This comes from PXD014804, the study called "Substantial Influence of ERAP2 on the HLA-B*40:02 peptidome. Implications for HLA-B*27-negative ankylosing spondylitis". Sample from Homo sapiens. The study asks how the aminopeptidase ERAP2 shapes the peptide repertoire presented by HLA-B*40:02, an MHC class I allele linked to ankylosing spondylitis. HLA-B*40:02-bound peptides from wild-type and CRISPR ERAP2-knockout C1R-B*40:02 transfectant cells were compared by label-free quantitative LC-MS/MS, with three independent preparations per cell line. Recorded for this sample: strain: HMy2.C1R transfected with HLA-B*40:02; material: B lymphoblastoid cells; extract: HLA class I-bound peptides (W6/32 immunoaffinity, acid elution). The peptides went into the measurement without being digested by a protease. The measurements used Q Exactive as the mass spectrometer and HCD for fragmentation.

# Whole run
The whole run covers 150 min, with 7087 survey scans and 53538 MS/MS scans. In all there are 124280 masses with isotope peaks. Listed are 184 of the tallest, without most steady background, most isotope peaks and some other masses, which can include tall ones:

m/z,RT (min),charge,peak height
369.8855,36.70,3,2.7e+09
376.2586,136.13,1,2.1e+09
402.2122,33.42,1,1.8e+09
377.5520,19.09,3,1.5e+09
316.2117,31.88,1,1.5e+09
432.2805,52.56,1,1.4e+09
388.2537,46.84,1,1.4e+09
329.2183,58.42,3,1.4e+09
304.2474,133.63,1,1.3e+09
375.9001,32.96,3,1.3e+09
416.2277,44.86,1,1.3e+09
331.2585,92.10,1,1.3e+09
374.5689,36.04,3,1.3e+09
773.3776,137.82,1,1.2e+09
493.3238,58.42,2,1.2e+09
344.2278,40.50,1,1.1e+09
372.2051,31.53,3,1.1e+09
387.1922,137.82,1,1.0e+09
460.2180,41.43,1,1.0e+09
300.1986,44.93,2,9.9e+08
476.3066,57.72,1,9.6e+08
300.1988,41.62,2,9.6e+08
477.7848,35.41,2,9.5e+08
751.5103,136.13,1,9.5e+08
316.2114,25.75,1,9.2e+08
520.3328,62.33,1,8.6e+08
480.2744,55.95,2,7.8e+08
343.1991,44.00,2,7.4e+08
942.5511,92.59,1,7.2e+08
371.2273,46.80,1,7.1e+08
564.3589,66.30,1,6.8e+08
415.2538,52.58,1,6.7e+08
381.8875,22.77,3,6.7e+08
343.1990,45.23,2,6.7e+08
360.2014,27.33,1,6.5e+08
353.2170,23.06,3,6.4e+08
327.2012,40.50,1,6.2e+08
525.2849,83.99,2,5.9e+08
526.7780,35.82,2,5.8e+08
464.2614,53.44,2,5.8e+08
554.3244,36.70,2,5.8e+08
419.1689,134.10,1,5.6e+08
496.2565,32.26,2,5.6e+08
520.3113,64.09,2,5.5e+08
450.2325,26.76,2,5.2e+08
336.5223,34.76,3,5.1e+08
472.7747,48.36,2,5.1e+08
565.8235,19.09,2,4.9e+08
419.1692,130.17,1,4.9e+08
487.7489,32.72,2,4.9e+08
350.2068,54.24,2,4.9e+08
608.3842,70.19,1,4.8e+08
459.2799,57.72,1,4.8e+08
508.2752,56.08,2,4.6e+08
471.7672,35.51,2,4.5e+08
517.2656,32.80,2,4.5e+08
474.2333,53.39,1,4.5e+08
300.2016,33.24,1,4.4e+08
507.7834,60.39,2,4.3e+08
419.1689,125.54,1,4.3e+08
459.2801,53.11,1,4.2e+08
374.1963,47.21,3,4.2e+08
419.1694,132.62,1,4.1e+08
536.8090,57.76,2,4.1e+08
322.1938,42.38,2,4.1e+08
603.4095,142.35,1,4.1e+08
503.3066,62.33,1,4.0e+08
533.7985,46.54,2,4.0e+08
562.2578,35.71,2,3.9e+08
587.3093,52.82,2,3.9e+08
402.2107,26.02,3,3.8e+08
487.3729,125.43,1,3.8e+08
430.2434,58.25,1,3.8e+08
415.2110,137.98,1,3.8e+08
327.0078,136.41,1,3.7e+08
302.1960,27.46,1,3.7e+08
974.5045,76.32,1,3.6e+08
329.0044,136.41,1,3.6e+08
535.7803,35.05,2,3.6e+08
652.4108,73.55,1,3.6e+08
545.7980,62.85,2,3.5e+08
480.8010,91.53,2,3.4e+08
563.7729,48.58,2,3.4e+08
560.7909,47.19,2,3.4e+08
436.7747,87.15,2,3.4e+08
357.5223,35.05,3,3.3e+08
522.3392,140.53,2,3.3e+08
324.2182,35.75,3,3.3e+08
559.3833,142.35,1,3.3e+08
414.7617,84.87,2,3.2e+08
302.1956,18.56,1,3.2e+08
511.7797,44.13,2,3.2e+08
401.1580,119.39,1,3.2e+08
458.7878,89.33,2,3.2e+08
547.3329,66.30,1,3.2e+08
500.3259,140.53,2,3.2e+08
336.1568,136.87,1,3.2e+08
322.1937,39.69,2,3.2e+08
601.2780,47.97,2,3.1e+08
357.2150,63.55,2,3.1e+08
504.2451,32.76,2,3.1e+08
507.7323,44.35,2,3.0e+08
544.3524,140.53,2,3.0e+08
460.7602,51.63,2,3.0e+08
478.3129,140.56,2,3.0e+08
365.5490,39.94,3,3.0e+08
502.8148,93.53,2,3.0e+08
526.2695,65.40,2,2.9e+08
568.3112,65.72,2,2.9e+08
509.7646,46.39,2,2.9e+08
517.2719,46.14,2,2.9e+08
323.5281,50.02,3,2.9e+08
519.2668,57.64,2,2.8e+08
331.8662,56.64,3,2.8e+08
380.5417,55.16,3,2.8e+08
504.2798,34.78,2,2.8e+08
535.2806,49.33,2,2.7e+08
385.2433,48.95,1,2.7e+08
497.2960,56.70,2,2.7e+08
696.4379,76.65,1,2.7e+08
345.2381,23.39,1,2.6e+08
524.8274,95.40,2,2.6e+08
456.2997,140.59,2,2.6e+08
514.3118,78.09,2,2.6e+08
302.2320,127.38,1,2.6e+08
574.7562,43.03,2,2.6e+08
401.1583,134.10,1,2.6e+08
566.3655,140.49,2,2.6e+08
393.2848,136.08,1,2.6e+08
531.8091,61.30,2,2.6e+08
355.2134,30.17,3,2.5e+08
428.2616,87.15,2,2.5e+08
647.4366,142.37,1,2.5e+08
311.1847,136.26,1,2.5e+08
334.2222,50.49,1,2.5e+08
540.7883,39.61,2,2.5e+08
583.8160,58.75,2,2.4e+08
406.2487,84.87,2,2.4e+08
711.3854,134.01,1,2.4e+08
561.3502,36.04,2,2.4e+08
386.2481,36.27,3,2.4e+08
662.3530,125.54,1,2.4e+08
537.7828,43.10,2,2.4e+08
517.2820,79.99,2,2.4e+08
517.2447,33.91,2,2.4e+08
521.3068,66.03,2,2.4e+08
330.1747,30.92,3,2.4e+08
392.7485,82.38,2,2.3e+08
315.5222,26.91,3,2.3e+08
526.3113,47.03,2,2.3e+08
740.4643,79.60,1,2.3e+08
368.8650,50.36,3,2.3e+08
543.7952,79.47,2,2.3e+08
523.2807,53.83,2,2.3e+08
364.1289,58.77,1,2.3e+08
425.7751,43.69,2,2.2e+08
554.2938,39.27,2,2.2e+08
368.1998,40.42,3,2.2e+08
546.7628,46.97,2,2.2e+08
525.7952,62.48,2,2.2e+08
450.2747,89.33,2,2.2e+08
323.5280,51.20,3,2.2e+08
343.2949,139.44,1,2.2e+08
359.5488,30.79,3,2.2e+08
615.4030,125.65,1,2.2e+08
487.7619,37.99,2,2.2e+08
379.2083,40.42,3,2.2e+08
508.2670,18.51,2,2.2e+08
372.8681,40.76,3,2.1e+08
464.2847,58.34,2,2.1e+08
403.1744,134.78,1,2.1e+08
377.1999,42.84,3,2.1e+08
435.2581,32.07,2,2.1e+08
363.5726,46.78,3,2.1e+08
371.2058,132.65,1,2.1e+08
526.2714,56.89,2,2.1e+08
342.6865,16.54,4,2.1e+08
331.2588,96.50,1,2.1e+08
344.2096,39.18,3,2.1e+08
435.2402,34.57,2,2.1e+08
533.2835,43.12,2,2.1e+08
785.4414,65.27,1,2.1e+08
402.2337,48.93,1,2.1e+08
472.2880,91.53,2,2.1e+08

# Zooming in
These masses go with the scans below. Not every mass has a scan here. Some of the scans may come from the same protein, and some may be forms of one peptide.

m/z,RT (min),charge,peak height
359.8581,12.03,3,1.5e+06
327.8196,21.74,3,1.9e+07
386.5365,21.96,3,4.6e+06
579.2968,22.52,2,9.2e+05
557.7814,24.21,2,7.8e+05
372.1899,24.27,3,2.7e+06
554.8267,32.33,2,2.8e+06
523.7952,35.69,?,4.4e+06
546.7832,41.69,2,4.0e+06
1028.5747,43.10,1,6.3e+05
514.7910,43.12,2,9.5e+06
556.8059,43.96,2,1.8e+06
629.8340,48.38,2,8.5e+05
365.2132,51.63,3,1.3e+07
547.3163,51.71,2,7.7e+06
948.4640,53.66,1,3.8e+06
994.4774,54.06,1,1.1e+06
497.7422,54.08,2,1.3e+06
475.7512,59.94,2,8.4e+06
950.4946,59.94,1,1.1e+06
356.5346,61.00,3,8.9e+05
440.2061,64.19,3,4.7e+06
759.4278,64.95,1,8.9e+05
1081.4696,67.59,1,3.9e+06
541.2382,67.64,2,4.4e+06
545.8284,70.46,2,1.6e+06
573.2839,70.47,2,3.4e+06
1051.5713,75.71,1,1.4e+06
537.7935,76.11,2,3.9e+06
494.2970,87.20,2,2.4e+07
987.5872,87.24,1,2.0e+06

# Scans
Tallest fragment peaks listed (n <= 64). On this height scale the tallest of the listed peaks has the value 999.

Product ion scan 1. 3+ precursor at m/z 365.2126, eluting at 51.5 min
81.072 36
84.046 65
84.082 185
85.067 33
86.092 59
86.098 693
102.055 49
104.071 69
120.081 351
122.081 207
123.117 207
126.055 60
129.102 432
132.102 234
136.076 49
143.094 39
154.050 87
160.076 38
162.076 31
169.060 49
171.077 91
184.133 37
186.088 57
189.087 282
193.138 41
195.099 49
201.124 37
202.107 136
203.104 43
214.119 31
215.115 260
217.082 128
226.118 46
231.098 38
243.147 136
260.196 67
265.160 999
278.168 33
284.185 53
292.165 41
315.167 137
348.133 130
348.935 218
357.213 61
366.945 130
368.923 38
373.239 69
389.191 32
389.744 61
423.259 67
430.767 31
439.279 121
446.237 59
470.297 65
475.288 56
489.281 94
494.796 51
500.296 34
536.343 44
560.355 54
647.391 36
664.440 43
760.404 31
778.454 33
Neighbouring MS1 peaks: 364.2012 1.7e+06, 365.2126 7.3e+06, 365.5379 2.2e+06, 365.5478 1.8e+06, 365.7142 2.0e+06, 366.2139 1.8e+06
Fragment ions:
| m/z | ion |
|---|---|
| 86.098 | Imm-L/I |
| 102.055 | Imm-E |
| 132.102 | y1 |
| 136.076 | Imm-Y |
| 189.087 | a2 |
| 217.082 | b2 |
| 260.196 | y2 |
| 389.744 | y6(2+) |
| 423.259 | y3 |
| 430.767 | y7-NH3(2+) |
| 439.279 | y7(2+) |
| 494.796 | y8-H2O(2+) |
| 536.343 | y4 |
| 664.440 | y5 |
Likeliest peptide: SEVNKLYKL
Confidence in the match: firm
From: DNA polymerase alpha catalytic subunit (POLA1, P09884)

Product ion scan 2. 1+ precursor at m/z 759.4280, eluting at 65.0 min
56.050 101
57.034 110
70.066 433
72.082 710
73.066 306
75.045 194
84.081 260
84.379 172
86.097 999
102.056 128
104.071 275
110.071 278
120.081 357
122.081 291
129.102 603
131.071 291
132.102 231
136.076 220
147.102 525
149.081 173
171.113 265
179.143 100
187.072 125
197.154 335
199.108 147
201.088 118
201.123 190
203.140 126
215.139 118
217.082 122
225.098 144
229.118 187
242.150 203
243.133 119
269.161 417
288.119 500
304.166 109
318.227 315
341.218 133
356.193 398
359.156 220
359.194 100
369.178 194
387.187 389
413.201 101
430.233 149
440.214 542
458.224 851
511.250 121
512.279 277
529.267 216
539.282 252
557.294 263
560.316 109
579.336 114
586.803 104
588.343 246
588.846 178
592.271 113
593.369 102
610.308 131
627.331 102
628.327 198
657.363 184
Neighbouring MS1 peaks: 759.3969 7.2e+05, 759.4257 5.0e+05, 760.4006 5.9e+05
Fragment ions:
| m/z | ion |
|---|---|
| 72.082 | Imm-V |
| 86.097 | Imm-L/I |
| 102.056 | Imm-E |
| 132.102 | y1 |
| 215.139 | a2 |
| 242.150 | int(AAV) |
| 243.133 | b2 |
| 359.194 | a4 |
| 369.178 | b4-H2O |
| 387.187 | b4 |
| 430.233 | a5 |
| 440.214 | b5-H2O |
| 458.224 | b5 |
| 511.250 | b6-H2O |
| 529.267 | b6 |
| 628.327 | b7 |
Likeliest peptide: LEGSAAVL
Confidence in the match: good
Other contenders: SEAVAVAL (speculative)
More than one sequence is compatible with the scan.
From: cAMP-dependent protein kinase type I-alpha regulatory subunit (PRKAR1A, P10644)

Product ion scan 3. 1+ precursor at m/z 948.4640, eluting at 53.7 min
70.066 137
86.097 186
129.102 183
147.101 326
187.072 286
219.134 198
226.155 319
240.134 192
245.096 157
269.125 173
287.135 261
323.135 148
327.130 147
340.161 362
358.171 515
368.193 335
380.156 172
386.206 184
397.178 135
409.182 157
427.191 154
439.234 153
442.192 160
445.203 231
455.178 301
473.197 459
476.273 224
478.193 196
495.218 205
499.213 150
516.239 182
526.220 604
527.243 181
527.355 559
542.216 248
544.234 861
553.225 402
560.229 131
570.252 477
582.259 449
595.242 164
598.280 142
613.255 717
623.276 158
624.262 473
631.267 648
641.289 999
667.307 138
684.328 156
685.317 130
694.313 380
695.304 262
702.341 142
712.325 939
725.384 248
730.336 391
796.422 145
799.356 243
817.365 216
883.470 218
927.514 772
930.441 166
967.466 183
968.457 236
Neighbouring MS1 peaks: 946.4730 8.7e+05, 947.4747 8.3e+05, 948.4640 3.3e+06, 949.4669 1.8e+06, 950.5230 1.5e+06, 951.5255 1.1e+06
Fragment ions:
| m/z | ion |
|---|---|
| 86.097 | Imm-L/I |
| 187.072 | b2 |
| 219.134 | y2 |
| 287.135 | int(SAGA) |
| 445.203 | a6 |
| 473.197 | b6 |
| 476.273 | y5 |
| 516.239 | a7 |
| 526.220 | b7-H2O |
| 544.234 | b7 |
| 613.255 | b8-H2O |
| 631.267 | b8 |
| 702.341 | a9 |
| 712.325 | b9-H2O |
| 730.336 | b9 |
| 799.356 | b10-H2O |
| 817.365 | b10 |
| 930.441 | prec-H2O |
Likeliest peptide: GESAGAASVSL
Confidence in the match: firm
From: Cholinesterase (BCHE, P06276)

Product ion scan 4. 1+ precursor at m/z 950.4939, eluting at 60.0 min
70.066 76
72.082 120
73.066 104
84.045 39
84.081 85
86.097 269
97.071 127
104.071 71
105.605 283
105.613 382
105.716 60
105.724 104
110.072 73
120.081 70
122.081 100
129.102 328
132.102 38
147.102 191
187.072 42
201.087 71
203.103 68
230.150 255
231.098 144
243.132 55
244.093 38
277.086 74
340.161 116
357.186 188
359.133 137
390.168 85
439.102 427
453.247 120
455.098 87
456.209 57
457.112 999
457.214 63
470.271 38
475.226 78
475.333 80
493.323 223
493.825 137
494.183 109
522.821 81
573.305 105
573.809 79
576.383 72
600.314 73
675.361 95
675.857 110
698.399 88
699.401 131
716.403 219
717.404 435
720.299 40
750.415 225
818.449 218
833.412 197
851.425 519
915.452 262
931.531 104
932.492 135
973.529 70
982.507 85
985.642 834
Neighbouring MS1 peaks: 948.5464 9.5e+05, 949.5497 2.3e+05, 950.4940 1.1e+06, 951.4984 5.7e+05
Fragment ions:
| m/z | ion |
|---|---|
| 72.082 | Imm-V |
| 84.045 | Imm-E-H2O |
| 86.097 | Imm-L/I |
| 120.081 | Imm-F |
| 201.087 | b2 |
| 357.186 | b3 |
| 453.247 | b4-NH3 |
| 470.271 | b4 |
| 600.314 | b5-NH3 |
| 750.415 | y6 |
| 833.412 | b7 |
| 932.492 | prec-H2O |
Likeliest peptide: AERIFSEV
Confidence in the match: good
Other contenders: AERLYAEV (speculative)
More than one sequence is compatible with the scan.
From: Cell division cycle protein 27 homolog (CDC27, P30260)

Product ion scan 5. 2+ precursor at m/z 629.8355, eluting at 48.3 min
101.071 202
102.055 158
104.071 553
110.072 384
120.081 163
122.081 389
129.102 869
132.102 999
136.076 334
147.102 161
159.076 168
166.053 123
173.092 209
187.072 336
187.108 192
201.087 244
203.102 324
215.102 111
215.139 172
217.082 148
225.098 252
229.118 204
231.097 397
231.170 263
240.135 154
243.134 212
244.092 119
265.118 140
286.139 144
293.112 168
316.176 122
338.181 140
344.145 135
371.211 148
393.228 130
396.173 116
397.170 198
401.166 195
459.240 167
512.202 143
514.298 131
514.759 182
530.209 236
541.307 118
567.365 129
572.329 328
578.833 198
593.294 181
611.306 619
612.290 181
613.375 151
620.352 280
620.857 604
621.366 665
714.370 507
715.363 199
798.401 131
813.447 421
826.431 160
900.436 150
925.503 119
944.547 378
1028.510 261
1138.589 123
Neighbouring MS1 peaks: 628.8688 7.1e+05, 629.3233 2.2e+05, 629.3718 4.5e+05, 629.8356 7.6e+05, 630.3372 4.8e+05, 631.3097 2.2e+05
Fragment ions:
| m/z | ion |
|---|---|
| 101.071 | Imm-Q |
| 102.055 | Imm-E |
| 132.102 | y1 |
| 203.102 | a2 |
| 231.097 | b2 |
| 231.170 | y2 |
| 514.759 | b9(2+) |
| 715.363 | b6 |
| 900.436 | b8 |
| 1028.510 | b9 |
Likeliest peptide: TENELKGQQVL
Confidence in the match: firm
From: Transcriptional activator Myb (MYB, P10242)

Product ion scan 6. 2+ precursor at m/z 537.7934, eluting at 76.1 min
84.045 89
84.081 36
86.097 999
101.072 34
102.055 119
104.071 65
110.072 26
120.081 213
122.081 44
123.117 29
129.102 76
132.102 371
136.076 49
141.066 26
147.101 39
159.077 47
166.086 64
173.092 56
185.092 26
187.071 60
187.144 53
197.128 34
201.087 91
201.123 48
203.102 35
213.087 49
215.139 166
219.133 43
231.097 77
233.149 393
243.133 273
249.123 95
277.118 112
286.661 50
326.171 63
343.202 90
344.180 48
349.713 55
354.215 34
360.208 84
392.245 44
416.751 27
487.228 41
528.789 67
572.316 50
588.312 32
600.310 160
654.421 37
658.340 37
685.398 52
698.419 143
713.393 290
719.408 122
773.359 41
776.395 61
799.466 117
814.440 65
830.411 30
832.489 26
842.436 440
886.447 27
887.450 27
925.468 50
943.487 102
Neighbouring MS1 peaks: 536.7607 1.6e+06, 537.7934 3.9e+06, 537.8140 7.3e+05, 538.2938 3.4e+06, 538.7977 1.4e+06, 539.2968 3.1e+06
Fragment ions:
| m/z | ion |
|---|---|
| 84.045 | Imm-E-H2O |
| 86.097 | Imm-L/I |
| 102.055 | Imm-E |
| 132.102 | y1 |
| 203.102 | int(ET-CO) |
| 213.087 | int(ET-H2O) |
| 215.139 | y2-H2O |
| 231.097 | int(ET) |
| 233.149 | y2 |
| 243.133 | int(LE) |
| 344.180 | y3-H2O |
| 487.228 | b4 |
| 528.789 | prec-H2O(2+) |
| 572.316 | a5 |
| 600.310 | b5 |
| 685.398 | a6 |
| 713.393 | b6 |
| 814.440 | a7 |
| 842.436 | b7 |
| 925.468 | b8-H2O |
| 943.487 | b8 |
Likeliest peptide: SERNILETL
Confidence in the match: firm
From: Small ribosomal subunit protein mS35 (MRPS35, P82673)

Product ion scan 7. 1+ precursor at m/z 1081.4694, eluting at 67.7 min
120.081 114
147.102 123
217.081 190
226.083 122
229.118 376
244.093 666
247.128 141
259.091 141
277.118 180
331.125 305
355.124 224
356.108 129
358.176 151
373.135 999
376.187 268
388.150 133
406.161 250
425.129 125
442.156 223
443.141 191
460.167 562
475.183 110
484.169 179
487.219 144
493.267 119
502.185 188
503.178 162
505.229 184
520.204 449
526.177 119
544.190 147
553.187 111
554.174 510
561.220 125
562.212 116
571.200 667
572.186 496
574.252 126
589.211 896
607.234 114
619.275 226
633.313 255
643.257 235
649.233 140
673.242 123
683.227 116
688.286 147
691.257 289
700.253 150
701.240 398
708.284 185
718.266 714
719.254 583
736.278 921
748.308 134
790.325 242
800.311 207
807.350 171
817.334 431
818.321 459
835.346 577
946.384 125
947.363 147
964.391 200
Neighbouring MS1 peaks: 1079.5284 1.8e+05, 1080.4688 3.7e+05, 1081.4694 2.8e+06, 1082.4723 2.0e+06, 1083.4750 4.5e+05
Fragment ions:
| m/z | ion |
|---|---|
| 120.081 | Imm-F |
| 217.081 | b2 |
| 226.083 | int(EN-H2O) |
| 229.118 | y2-H2O |
| 244.093 | int(EN) |
| 247.128 | y2 |
| 259.091 | int(EE) |
| 277.118 | int(EF) |
| 331.125 | b3 |
| 355.124 | int(ENE-H2O) |
| 358.176 | int(EFV-H2O) |
| 373.135 | int(ENE) |
| 376.187 | int(EFV) |
| 388.150 | int(EEF-H2O) |
| 406.161 | int(EEF) |
| 442.156 | b4-H2O |
| 443.141 | b4-NH3 |
| 460.167 | b4 |
| 493.267 | y4 |
| 505.229 | int(EEFV) |
| 520.204 | int(NEEF) |
| 571.200 | b5-H2O |
| 572.186 | b5-NH3 |
| 589.211 | b5 |
| 708.284 | a6 |
| 718.266 | b6-H2O |
| 719.254 | b6-NH3 |
| 736.278 | b6 |
| 807.350 | a7 |
| 817.334 | b7-H2O |
| 818.321 | b7-NH3 |
| 835.346 | b7 |
| 946.384 | b8-H2O |
| 947.363 | b8-NH3 |
| 964.391 | b8 |
Likeliest peptide: SENEEFVEV
Confidence in the match: firm
From: cAMP-dependent protein kinase type I-alpha regulatory subunit (PRKAR1A, P10644)

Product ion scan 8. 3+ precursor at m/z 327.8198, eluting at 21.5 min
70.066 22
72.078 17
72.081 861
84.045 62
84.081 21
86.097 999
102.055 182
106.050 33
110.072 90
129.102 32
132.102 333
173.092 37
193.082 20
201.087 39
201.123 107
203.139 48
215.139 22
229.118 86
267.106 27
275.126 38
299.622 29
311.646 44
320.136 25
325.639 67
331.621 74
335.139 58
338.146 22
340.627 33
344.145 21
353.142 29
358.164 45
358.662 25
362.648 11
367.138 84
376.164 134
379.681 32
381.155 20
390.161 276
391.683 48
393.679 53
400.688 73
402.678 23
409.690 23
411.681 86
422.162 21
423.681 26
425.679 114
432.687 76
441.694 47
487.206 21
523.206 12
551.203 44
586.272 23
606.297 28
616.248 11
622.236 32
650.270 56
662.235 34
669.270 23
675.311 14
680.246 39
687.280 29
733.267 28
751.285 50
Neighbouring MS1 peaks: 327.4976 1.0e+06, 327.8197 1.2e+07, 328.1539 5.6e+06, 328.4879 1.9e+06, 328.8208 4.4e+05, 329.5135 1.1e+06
Fragment ions:
| m/z | ion |
|---|---|
| 72.081 | Imm-V |
| 84.045 | Imm-E-H2O |
| 86.097 | Imm-L/I |
| 102.055 | Imm-E |
| 132.102 | y1 |
| 201.123 | int(EV-CO) |
| 203.139 | y2 |
| 229.118 | int(EV) |
| 358.164 | int(EEV) |
| 422.162 | b3 |
| 487.206 | int(EEEV) |
| 523.206 | a4 |
| 551.203 | b4 |
| 662.235 | b5-H2O |
| 680.246 | b5 |
Likeliest peptide: YEEEEVAI
Confidence in the match: good
From: Ras GTPase-activating protein 1 (RASA1, P20936)

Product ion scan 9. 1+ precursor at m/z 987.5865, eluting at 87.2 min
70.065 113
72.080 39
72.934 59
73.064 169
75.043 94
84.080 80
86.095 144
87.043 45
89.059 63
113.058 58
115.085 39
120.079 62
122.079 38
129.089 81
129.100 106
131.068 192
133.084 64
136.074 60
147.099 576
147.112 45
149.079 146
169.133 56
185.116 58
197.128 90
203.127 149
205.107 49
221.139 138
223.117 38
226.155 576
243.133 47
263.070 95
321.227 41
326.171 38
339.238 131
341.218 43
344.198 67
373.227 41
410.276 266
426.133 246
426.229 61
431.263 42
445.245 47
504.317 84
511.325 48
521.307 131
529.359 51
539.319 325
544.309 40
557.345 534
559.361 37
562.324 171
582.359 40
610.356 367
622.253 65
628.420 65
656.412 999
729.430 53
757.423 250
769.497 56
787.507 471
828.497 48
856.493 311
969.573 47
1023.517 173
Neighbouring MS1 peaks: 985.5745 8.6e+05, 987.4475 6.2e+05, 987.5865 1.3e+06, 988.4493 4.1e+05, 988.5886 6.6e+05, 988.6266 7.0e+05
Fragment ions:
| m/z | ion |
|---|---|
| 70.065 | Imm-P |
| 72.080 | Imm-V |
| 84.080 | Imm-K-NH3 |
| 86.095 | Imm-L/I |
| 120.079 | Imm-F |
| 339.238 | int(PKL) |
| 410.276 | int(PKLA) |
| 431.263 | y4-H2O |
| 511.325 | a5 |
| 521.307 | b5-H2O |
| 539.319 | b5 |
| 557.345 | int(PKLAF) |
| 582.359 | a6 |
| 610.356 | b6 |
| 656.412 | int(PKLAFV) |
| 729.430 | a7 |
| 757.423 | b7 |
| 787.507 | y7 |
| 828.497 | a8 |
| 856.493 | b8 |
| 969.573 | prec-H2O |
Likeliest peptide: AEPKLAFVI
Confidence in the match: firm
From: Large ribosomal subunit protein uL30 (RPL7, P18124)

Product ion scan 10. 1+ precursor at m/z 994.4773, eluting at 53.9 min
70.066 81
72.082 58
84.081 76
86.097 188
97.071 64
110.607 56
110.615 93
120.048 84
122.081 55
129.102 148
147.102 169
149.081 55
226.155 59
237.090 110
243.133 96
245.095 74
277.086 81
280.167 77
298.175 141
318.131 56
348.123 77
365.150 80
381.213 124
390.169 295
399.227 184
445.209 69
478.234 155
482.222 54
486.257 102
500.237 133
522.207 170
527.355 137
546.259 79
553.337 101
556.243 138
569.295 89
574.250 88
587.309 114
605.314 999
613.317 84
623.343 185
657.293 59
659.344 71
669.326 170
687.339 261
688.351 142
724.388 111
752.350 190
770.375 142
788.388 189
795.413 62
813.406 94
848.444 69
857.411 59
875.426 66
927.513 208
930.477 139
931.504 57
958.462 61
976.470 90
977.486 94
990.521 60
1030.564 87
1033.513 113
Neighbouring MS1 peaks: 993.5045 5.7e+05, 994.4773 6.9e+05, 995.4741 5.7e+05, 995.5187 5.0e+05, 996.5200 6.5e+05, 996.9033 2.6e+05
Fragment ions:
| m/z | ion |
|---|---|
| 70.066 | Imm-P |
| 86.097 | Imm-L/I |
| 243.133 | b2 |
| 245.095 | int(M[Oxidation]P) |
| 277.086 | int(EM[Oxidation]) |
| 280.167 | int(PSL-H2O) |
| 298.175 | int(PSL) |
| 390.169 | b3 |
| 399.227 | int(PSLT) |
| 445.209 | int(M[Oxidation]PSL) |
| 486.257 | int(PSLTS) |
| 546.259 | a5 |
| 556.243 | b5-H2O |
| 574.250 | b5 |
| 587.309 | y6-H2O |
| 605.314 | y6 |
| 623.343 | b6-CH4SO |
| 659.344 | a6 |
| 669.326 | b6-H2O |
| 687.339 | b6 |
| 688.351 | y7-CH4SO |
| 724.388 | b7-CH4SO |
| 752.350 | y7 |
| 770.375 | b7-H2O |
| 788.388 | b7 |
| 857.411 | b8-H2O |
| 875.426 | b8 |
| 930.477 | prec-CH4SO |
| 976.470 | prec-H2O |
Likeliest peptide: LEM[Oxidation]PSLTST
Confidence in the match: firm
From: Transcriptional activator Myb (MYB, P10242)

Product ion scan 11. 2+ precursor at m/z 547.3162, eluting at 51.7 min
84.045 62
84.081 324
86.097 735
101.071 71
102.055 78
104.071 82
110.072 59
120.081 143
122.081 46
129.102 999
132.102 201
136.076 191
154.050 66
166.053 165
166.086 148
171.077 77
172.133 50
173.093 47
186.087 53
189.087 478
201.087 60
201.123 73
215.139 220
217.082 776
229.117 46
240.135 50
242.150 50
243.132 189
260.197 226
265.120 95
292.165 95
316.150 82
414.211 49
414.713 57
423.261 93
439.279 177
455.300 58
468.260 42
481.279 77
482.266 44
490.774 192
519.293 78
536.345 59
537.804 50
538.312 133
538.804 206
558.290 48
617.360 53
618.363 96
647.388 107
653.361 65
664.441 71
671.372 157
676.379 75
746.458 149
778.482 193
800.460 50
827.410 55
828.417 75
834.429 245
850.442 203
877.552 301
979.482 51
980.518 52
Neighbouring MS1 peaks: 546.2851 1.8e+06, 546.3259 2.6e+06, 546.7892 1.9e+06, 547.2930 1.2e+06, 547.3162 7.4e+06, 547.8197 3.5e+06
The same neutral mass as scan 1, at another charge and at about the same time. Shared peaks include scan 1's b2, y1, y2, y3, y4, y5 and y7(2+).
Fragment ions:
| m/z | ion |
|---|---|
| 84.045 | Imm-E-H2O |
| 84.081 | Imm-K-NH3 |
| 86.097 | Imm-L/I |
| 102.055 | Imm-E |
| 132.102 | y1 |
| 136.076 | Imm-Y |
| 189.087 | a2 |
| 201.123 | int(EV-CO) |
| 217.082 | b2 |
| 229.117 | int(EV) |
| 260.197 | y2 |
| 292.165 | int(YK) |
| 316.150 | b3 |
| 423.261 | y3 |
| 439.279 | y7(2+) |
| 455.300 | int(VNKL) |
| 519.293 | int(NKLY) |
| 536.345 | y4 |
| 538.312 | prec-H2O(2+) |
| 538.804 | prec-NH3(2+) |
| 558.290 | b5 |
| 653.361 | b6-H2O |
| 664.441 | y5 |
| 671.372 | b6 |
| 778.482 | y6 |
| 834.429 | b7 |
| 877.552 | y7 |
Likeliest peptide: SEVNKLYKL
Confidence in the match: firm
From: DNA polymerase alpha catalytic subunit (POLA1, P09884)

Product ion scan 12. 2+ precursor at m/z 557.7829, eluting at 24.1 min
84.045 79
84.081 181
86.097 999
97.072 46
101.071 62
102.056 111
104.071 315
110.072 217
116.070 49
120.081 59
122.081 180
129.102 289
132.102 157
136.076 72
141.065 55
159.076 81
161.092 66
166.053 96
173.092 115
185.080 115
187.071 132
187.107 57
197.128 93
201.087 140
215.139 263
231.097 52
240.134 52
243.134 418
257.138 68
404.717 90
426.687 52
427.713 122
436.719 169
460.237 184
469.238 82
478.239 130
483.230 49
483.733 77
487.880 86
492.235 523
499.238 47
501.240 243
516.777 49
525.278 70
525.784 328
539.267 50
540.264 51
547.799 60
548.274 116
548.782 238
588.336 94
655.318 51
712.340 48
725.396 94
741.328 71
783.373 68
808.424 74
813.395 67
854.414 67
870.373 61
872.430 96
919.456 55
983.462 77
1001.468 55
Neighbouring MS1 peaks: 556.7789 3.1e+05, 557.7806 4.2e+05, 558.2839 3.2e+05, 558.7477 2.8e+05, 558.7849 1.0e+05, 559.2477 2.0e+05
Fragment ions:
| m/z | ion |
|---|---|
| 84.045 | Imm-E-H2O |
| 84.081 | Imm-K-NH3 |
| 86.097 | Imm-L/I |
| 101.071 | Imm-Q |
| 102.056 | Imm-E |
| 110.072 | Imm-H |
| 132.102 | y1 |
| 173.092 | int(AE-CO) |
| 201.087 | int(AE) |
| 215.139 | a2 |
| 243.134 | b2 |
| 404.717 | y7-CH4SO(2+) |
| 427.713 | b7(2+) |
| 436.719 | y7(2+) |
| 460.237 | y4 |
| 469.238 | y8-CH4SO(2+) |
| 483.230 | b8-H2O(2+) |
| 492.235 | b8(2+) |
| 501.240 | y8(2+) |
| 525.784 | prec-CH4SO(2+) |
| 588.336 | y5 |
| 655.318 | b5 |
| 725.396 | y6 |
| 854.414 | b7 |
| 872.430 | y7 |
| 983.462 | b8 |
| 1001.468 | y8 |
Likeliest peptide: IEM[Oxidation]HKQAEI
Confidence in the match: firm
From: TLE family member 5 (TLE5, Q08117) (or a close relative)

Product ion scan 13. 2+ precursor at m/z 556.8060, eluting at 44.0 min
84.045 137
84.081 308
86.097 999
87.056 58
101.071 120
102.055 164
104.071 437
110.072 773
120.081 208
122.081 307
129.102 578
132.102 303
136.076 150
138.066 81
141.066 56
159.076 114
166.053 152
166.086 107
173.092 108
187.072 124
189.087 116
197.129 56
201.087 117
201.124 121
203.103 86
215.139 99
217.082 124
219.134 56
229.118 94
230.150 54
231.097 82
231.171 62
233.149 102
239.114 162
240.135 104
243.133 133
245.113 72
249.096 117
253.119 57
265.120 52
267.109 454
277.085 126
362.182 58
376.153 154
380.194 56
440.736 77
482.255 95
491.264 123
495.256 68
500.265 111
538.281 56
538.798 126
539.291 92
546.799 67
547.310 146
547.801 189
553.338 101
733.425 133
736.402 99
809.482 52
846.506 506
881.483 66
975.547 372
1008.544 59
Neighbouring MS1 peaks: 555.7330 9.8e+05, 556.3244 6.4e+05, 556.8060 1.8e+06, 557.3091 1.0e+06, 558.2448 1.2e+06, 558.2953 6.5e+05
Fragment ions:
| m/z | ion |
|---|---|
| 84.045 | Imm-E-H2O |
| 86.097 | Imm-L/I |
| 102.055 | Imm-E |
| 110.072 | Imm-H |
| 132.102 | y1 |
| 189.087 | int(ST) |
| 201.124 | int(SI) |
| 215.139 | y2-H2O |
| 233.149 | y2 |
| 239.114 | a2 |
| 243.133 | int(EI) |
| 249.096 | b2-H2O |
| 267.109 | b2 |
| 362.182 | b3-H2O |
| 380.194 | b3 |
| 440.736 | b8(2+) |
| 482.255 | b9-H2O(2+) |
| 491.264 | b9(2+) |
| 547.801 | prec-H2O(2+) |
| 733.425 | y7 |
| 846.506 | y8 |
| 975.547 | y9 |
Likeliest peptide: HEIGRSISTL
Confidence in the match: firm
From: Anion exchange protein 2 (SLC4A2, P04920)

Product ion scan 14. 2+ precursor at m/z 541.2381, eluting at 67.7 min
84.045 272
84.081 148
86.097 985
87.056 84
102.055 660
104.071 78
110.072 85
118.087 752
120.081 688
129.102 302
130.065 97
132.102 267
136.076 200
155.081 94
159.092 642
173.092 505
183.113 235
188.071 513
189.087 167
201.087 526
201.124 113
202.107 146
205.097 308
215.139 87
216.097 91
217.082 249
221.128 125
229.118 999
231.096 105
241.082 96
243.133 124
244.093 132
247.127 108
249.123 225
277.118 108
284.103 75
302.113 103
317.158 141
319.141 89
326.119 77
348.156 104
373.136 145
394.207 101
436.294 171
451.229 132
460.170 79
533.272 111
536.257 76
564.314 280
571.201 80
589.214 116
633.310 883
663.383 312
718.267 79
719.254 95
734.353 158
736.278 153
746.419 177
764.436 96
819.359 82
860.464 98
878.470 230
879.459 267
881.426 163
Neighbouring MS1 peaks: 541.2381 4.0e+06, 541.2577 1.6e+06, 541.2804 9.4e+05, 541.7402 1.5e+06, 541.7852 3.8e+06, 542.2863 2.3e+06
The same neutral mass as scan 7, in a different charge state and at about the same time. The peaks in common include that scan's b2, b4, b5, b6 and y2.
Fragment ions:
| m/z | ion |
|---|---|
| 84.045 | Imm-E-H2O |
| 87.056 | Imm-N |
| 102.055 | Imm-E |
| 118.087 | y1 |
| 120.081 | Imm-F |
| 189.087 | a2 |
| 217.082 | b2 |
| 229.118 | y2-H2O |
| 247.127 | y2 |
| 373.136 | int(ENE) |
| 460.170 | b4 |
| 571.201 | b5-H2O |
| 589.214 | b5 |
| 718.267 | b6-H2O |
| 719.254 | b6-NH3 |
| 736.278 | b6 |
Likeliest peptide: SENEEFVEV
Confidence in the match: firm
From: cAMP-dependent protein kinase type I-alpha regulatory subunit (PRKAR1A, P10644)

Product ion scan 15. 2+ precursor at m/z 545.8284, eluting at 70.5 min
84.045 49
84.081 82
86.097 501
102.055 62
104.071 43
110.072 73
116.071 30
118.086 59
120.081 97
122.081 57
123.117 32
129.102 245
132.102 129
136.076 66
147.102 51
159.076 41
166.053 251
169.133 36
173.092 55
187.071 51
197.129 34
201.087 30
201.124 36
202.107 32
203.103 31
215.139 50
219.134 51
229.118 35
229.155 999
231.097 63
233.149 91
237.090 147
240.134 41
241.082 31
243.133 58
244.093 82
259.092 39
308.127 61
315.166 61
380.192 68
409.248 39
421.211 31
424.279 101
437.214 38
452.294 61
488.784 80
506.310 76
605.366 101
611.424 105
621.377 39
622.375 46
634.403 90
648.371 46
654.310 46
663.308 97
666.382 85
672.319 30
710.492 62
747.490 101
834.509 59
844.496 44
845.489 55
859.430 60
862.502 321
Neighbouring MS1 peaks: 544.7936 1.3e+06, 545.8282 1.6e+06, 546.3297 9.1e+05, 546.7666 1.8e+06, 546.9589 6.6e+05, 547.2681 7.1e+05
Fragment ions:
| m/z | ion |
|---|---|
| 84.045 | Imm-E-H2O |
| 84.081 | Imm-K-NH3 |
| 86.097 | Imm-L/I |
| 102.055 | Imm-E |
| 132.102 | y1 |
| 229.155 | y2 |
| 240.134 | b2-H2O |
| 409.248 | int(PPLT) |
| 605.366 | int(PPLTPV) |
| 648.371 | b6-H2O |
| 666.382 | b6 |
| 834.509 | a8 |
| 844.496 | b8-H2O |
| 845.489 | b8-NH3 |
| 862.502 | b8 |
Likeliest peptide: KEPPLTPVPL
Confidence in the match: fair
From: DNA polymerase alpha catalytic subunit (POLA1, P09884), if the peptide is right

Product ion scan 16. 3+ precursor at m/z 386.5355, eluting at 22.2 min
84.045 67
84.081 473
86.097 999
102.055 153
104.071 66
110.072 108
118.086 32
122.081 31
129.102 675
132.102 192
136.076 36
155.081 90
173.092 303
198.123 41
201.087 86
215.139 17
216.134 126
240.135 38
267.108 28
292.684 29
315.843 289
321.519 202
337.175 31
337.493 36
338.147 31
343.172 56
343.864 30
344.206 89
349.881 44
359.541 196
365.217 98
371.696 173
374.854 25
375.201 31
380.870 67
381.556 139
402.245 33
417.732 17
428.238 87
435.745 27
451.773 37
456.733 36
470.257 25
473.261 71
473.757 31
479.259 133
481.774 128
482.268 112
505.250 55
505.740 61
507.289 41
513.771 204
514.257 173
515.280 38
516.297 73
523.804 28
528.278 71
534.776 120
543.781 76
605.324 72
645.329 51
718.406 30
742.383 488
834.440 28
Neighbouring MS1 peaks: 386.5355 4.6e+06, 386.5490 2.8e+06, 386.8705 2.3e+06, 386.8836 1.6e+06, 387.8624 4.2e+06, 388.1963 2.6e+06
Fragment ions:
| m/z | ion |
|---|---|
| 84.045 | Imm-E-H2O |
| 84.081 | Imm-K-NH3 |
| 86.097 | Imm-L/I |
| 102.055 | Imm-E |
| 132.102 | y1 |
| 173.092 | a2 |
| 201.087 | b2 |
| 371.696 | y6(2+) |
| 402.245 | y3 |
| 435.745 | y7(2+) |
| 470.257 | y8-H2O(2+) |
| 479.259 | y8(2+) |
| 514.257 | y4-NH3 |
| 534.776 | y9-H2O(2+) |
| 543.781 | y9(2+) |
| 645.329 | y5 |
| 742.383 | y6 |
Likeliest peptide: AESKPNENRL
Confidence in the match: firm
From: Nipped-B-like protein (NIPBL, Q6KC79)

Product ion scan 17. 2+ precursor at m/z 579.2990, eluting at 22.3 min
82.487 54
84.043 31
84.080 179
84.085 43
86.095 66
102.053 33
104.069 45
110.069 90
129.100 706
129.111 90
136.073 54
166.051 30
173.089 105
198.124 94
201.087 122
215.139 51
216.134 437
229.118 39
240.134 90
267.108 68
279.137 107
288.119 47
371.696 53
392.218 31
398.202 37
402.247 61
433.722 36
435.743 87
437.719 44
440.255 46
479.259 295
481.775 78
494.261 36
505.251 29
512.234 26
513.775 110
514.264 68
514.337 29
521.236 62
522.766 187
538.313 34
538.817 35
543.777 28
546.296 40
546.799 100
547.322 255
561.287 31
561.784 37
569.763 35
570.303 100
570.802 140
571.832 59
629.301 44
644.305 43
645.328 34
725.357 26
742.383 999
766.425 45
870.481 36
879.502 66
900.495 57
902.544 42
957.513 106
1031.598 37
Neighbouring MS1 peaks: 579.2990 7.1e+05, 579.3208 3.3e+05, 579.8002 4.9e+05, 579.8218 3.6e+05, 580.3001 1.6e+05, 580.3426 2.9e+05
The same neutral mass as scan 16, in a different charge state and at about the same time. Recurring here: that scan's b2, y3, y5, y6, y6(2+), y7(2+), y8(2+) and y9(2+).
Fragment ions:
| m/z | ion |
|---|---|
| 84.043 | Imm-E-H2O |
| 84.080 | Imm-K-NH3 |
| 86.095 | Imm-L/I |
| 173.089 | a2 |
| 201.087 | b2 |
| 288.119 | b3 |
| 371.696 | y6(2+) |
| 398.202 | b4-H2O |
| 402.247 | y3 |
| 435.743 | y7(2+) |
| 479.259 | y8(2+) |
| 514.264 | y4-NH3 |
| 543.777 | y9(2+) |
| 645.328 | y5 |
| 725.357 | y6-NH3 |
| 742.383 | y6 |
| 870.481 | y7 |
| 957.513 | y8 |
Likeliest peptide: AESKPNENRL
Confidence in the match: firm
From: Nipped-B-like protein (NIPBL, Q6KC79)

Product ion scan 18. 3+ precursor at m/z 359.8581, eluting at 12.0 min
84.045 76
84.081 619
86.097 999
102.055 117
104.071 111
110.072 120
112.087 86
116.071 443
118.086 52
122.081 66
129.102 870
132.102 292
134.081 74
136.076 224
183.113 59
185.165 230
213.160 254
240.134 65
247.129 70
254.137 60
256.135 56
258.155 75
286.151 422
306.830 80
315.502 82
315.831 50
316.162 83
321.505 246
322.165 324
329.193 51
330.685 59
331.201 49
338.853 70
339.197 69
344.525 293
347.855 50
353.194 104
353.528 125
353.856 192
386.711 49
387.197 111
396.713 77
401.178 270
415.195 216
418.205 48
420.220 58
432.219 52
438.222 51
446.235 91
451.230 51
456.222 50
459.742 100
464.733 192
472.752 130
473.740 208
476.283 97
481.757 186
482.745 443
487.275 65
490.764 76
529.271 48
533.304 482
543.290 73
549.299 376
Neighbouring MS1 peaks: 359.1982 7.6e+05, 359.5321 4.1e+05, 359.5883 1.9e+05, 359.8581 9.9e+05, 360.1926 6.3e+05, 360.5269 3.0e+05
Fragment ions:
| m/z | ion |
|---|---|
| 84.045 | Imm-E-H2O |
| 84.081 | Imm-K-NH3 |
| 86.097 | Imm-L/I |
| 102.055 | Imm-E |
| 112.087 | Imm-R-NH3 |
| 132.102 | y1 |
| 256.135 | b4-H2O(2+) |
| 258.155 | a2 |
| 286.151 | b2 |
| 330.685 | y6-NH3(2+) |
| 339.197 | y6(2+) |
| 353.856 | prec-H2O(3+) |
| 386.711 | b6(2+) |
| 396.713 | y7(2+) |
| 401.178 | b3 |
| 418.205 | int(SRSS) |
| 464.733 | b8-H2O(2+) |
| 473.740 | b8(2+) |
| 529.271 | b4 |
| 549.299 | y5 |
Likeliest peptide: REDKSRSSL
Confidence in the match: good
From: Nipped-B-like protein (NIPBL, Q6KC79)

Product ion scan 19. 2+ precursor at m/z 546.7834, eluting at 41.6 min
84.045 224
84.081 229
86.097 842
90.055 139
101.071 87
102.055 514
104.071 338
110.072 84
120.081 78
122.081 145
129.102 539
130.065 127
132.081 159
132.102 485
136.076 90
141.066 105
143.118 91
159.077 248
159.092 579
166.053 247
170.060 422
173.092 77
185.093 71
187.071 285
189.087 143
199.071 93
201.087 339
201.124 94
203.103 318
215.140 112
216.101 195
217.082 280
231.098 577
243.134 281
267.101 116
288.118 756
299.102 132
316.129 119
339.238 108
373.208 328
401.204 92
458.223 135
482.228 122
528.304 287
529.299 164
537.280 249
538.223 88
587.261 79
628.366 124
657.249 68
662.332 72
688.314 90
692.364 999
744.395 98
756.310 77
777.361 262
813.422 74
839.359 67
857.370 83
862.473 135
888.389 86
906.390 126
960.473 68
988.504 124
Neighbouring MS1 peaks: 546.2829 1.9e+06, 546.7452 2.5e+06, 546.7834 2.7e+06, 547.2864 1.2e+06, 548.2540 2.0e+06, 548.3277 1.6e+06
Fragment ions:
| m/z | ion |
|---|---|
| 84.045 | Imm-E-H2O |
| 84.081 | Imm-K-NH3 |
| 86.097 | Imm-L/I |
| 102.055 | Imm-E |
| 166.053 | y1 |
| 203.103 | a2 |
| 231.098 | b2 |
| 267.101 | y2 |
| 288.118 | b3 |
| 339.238 | int(PIK) |
| 373.208 | a4 |
| 401.204 | b4 |
| 482.228 | y4 |
| 628.366 | y6-CH4SO |
| 692.364 | y6 |
| 862.473 | y8 |
Likeliest peptide: TEGIPIKSTM[Oxidation]
Confidence in the match: firm
From: Dynein light chain roadblock-type 1 (DYNLRB1, Q9NP97)

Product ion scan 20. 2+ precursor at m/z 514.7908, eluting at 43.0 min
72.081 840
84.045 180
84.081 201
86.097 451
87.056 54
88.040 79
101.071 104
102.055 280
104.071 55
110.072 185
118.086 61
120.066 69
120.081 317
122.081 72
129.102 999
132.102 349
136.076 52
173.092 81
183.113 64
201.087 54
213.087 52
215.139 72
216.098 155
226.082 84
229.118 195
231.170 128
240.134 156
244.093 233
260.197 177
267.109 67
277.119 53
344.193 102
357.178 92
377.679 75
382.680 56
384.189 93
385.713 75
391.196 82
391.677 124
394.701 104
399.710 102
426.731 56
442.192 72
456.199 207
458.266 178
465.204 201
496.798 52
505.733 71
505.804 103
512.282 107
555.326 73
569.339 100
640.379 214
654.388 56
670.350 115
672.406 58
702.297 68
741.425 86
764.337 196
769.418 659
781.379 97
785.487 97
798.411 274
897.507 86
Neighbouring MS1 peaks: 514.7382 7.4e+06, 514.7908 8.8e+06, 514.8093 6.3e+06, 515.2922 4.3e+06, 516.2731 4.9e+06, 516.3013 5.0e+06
Compared with scan 5, the neutral mass is about 230.09 Da lighter. The peaks in common include scan 5's y1 and y2. Moved by the same mass, divided by the ion's charge: that scan's b8 to 670.350 (b6 here), b9 to 798.411 (b7 here), b9(2+) to 399.710 (b7(2+) here).
Fragment ions:
| m/z | ion |
|---|---|
| 72.081 | Imm-V |
| 84.045 | Imm-E-H2O |
| 84.081 | Imm-K-NH3 |
| 86.097 | Imm-L/I |
| 87.056 | a1 |
| 101.071 | Imm-Q |
| 102.055 | Imm-E |
| 132.102 | y1 |
| 216.098 | a2 |
| 226.082 | b2-H2O |
| 231.170 | y2 |
| 244.093 | b2 |
| 357.178 | b3 |
| 391.196 | b7-NH3(2+) |
| 399.710 | b7(2+) |
| 670.350 | b6 |
| 672.406 | y6 |
| 781.379 | b7-NH3 |
| 785.487 | y7 |
| 798.411 | b7 |
| 897.507 | y8-NH3 |
Likeliest peptide: NELKGQQVL
Confidence in the match: good
From: Transcriptional activator Myb (MYB, P10242)

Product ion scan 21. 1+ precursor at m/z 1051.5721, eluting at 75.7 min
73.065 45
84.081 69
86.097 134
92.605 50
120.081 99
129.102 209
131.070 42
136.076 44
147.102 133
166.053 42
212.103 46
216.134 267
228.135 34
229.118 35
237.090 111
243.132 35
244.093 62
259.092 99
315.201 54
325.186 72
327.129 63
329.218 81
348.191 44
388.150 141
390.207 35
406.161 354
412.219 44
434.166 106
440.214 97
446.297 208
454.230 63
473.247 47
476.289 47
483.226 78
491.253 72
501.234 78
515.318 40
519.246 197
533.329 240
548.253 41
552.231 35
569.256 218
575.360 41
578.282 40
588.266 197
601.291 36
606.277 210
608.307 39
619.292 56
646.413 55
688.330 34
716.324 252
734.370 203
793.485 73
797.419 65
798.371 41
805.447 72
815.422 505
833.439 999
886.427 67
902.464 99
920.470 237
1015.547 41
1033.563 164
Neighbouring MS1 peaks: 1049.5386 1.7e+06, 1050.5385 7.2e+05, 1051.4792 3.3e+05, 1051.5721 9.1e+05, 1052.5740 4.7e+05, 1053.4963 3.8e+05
Fragment ions:
| m/z | ion |
|---|---|
| 84.081 | Imm-K-NH3 |
| 86.097 | Imm-L/I |
| 120.081 | Imm-F |
| 216.134 | int(SK) |
| 259.092 | b2 |
| 315.201 | int(SKV) |
| 329.218 | int(LSK) |
| 348.191 | int(FLS) |
| 406.161 | b3 |
| 446.297 | y4 |
| 476.289 | int(FLSK) |
| 491.253 | a4 |
| 501.234 | b4-H2O |
| 515.318 | y5-H2O |
| 519.246 | b4 |
| 533.329 | y5 |
| 578.282 | a5 |
| 588.266 | b5-H2O |
| 606.277 | b5 |
| 646.413 | y6 |
| 734.370 | b6 |
| 793.485 | y7 |
| 805.447 | a7 |
| 815.422 | b7-H2O |
| 833.439 | b7 |
| 902.464 | b8-H2O |
| 920.470 | b8 |
| 1033.563 | prec-H2O |
Likeliest peptide: EEFLSKVSI
Confidence in the match: firm
From: cAMP-dependent protein kinase type I-alpha regulatory subunit (PRKAR1A, P10644) (or a close relative)

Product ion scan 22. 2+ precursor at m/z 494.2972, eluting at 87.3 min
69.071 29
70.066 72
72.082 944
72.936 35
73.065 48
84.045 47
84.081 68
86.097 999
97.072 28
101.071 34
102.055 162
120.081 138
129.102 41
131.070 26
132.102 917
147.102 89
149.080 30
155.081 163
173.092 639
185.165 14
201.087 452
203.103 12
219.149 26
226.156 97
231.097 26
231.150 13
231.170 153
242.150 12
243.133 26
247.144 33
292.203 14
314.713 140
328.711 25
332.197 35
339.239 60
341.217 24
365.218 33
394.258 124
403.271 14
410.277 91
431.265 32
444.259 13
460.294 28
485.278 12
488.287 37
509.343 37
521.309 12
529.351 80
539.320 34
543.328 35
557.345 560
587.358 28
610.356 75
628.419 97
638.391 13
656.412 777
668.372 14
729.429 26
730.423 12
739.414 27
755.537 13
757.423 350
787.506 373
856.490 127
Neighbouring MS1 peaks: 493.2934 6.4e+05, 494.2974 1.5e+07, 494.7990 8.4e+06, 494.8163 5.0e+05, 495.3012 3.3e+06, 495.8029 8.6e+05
The same neutral mass as scan 9, at another charge and at about the same time. Shared peaks include scan 9's b5, b6, b7, b8 and y7.
Fragment ions:
| m/z | ion |
|---|---|
| 70.066 | Imm-P |
| 72.082 | Imm-V |
| 84.045 | Imm-E-H2O |
| 84.081 | Imm-K-NH3 |
| 86.097 | Imm-L/I |
| 102.055 | Imm-E |
| 120.081 | Imm-F |
| 132.102 | y1 |
| 173.092 | a2 |
| 201.087 | b2 |
| 219.149 | int(FV-CO) |
| 226.156 | int(PK) |
| 231.170 | y2 |
| 247.144 | int(FV) |
| 332.197 | int(LAF) |
| 339.239 | int(PKL) |
| 394.258 | y7(2+) |
| 410.277 | int(PKLA) |
| 431.265 | y4-H2O |
| 460.294 | int(KLAF) |
| 521.309 | b5-H2O |
| 539.320 | b5 |
| 557.345 | int(PKLAF) |
| 610.356 | b6 |
| 656.412 | int(PKLAFV) |
| 729.429 | a7 |
| 739.414 | b7-H2O |
| 757.423 | b7 |
| 787.506 | y7 |
| 856.490 | b8 |
Likeliest peptide: AEPKLAFVI
Confidence in the match: firm
From: Large ribosomal subunit protein uL30 (RPL7, P18124)

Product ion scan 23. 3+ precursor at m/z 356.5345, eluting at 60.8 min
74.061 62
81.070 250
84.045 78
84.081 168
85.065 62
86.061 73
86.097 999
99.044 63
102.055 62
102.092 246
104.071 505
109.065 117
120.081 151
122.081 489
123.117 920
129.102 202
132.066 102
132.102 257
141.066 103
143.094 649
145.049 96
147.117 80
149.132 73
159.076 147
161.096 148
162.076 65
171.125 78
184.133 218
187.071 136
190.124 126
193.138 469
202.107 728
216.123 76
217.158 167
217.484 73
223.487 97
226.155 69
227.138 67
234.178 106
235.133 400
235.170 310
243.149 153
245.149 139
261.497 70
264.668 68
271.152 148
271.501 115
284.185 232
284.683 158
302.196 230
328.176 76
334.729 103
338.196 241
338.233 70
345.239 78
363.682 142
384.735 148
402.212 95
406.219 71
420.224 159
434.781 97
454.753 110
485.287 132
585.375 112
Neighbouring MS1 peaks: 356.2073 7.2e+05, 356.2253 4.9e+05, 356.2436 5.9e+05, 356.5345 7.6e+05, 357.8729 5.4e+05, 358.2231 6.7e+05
Fragment ions: none made
Likeliest peptide: no confident match

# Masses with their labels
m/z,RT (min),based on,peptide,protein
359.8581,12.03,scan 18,REDKSRSSL,NIPBL
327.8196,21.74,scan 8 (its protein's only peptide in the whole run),YEEEEVAI,RASA1 (rests on one peptide)
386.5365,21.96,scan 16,AESKPNENRL,NIPBL
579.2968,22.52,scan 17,AESKPNENRL,NIPBL
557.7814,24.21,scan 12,IEM[Oxidation]HKQAEI,TLE5 (or a close relative)
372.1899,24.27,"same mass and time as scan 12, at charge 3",IEM[Oxidation]HKQAEI,TLE5 (or a close relative)
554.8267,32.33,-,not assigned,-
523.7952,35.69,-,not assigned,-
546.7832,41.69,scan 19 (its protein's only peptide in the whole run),TEGIPIKSTM[Oxidation],DYNLRB1 (rests on one peptide)
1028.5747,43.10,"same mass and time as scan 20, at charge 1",NELKGQQVL,MYB
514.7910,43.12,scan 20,NELKGQQVL,MYB
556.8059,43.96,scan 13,HEIGRSISTL,SLC4A2
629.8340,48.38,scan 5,TENELKGQQVL,MYB
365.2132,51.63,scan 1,SEVNKLYKL,POLA1
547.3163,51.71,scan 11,SEVNKLYKL,POLA1
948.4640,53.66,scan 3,GESAGAASVSL,BCHE
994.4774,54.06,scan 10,LEM[Oxidation]PSLTST,MYB
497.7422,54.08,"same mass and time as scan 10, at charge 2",LEM[Oxidation]PSLTST,MYB
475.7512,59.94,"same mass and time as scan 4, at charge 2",AERIFSEV,CDC27
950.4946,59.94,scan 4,AERIFSEV,CDC27
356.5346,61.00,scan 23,not assigned,-
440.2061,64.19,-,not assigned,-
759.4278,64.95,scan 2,LEGSAAVL,PRKAR1A
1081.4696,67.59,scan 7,SENEEFVEV,PRKAR1A
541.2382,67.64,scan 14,SENEEFVEV,PRKAR1A
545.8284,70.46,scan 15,KEPPLTPVPL (uncertain),"POLA1, if the peptide is right"
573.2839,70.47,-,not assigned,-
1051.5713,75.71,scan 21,EEFLSKVSI,PRKAR1A (or a close relative)
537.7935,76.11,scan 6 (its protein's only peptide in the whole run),SERNILETL,MRPS35 (rests on one peptide)
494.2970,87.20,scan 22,AEPKLAFVI,RPL7
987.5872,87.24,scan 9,AEPKLAFVI,RPL7

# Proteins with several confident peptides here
- Scans 2, 7, 14 and 21: 3 peptides of cAMP-dependent protein kinase type I-alpha regulatory subunit (PRKAR1A, P10644). These scans cover residues 247-255, 296-303 and 307-315 of its 381 residues. 1 of the peptides could also come from a close relative.
- Scans 5, 10 and 20: 3 peptides of Transcriptional activator Myb (MYB, P10242). These scans cover residues 305-315 and 414-422 of its 640 residues.
- Scans 16, 17 and 18: 2 peptides of Nipped-B-like protein (NIPBL, Q6KC79). These scans cover residues 621-630 and 1020-1028 of its 2804 residues.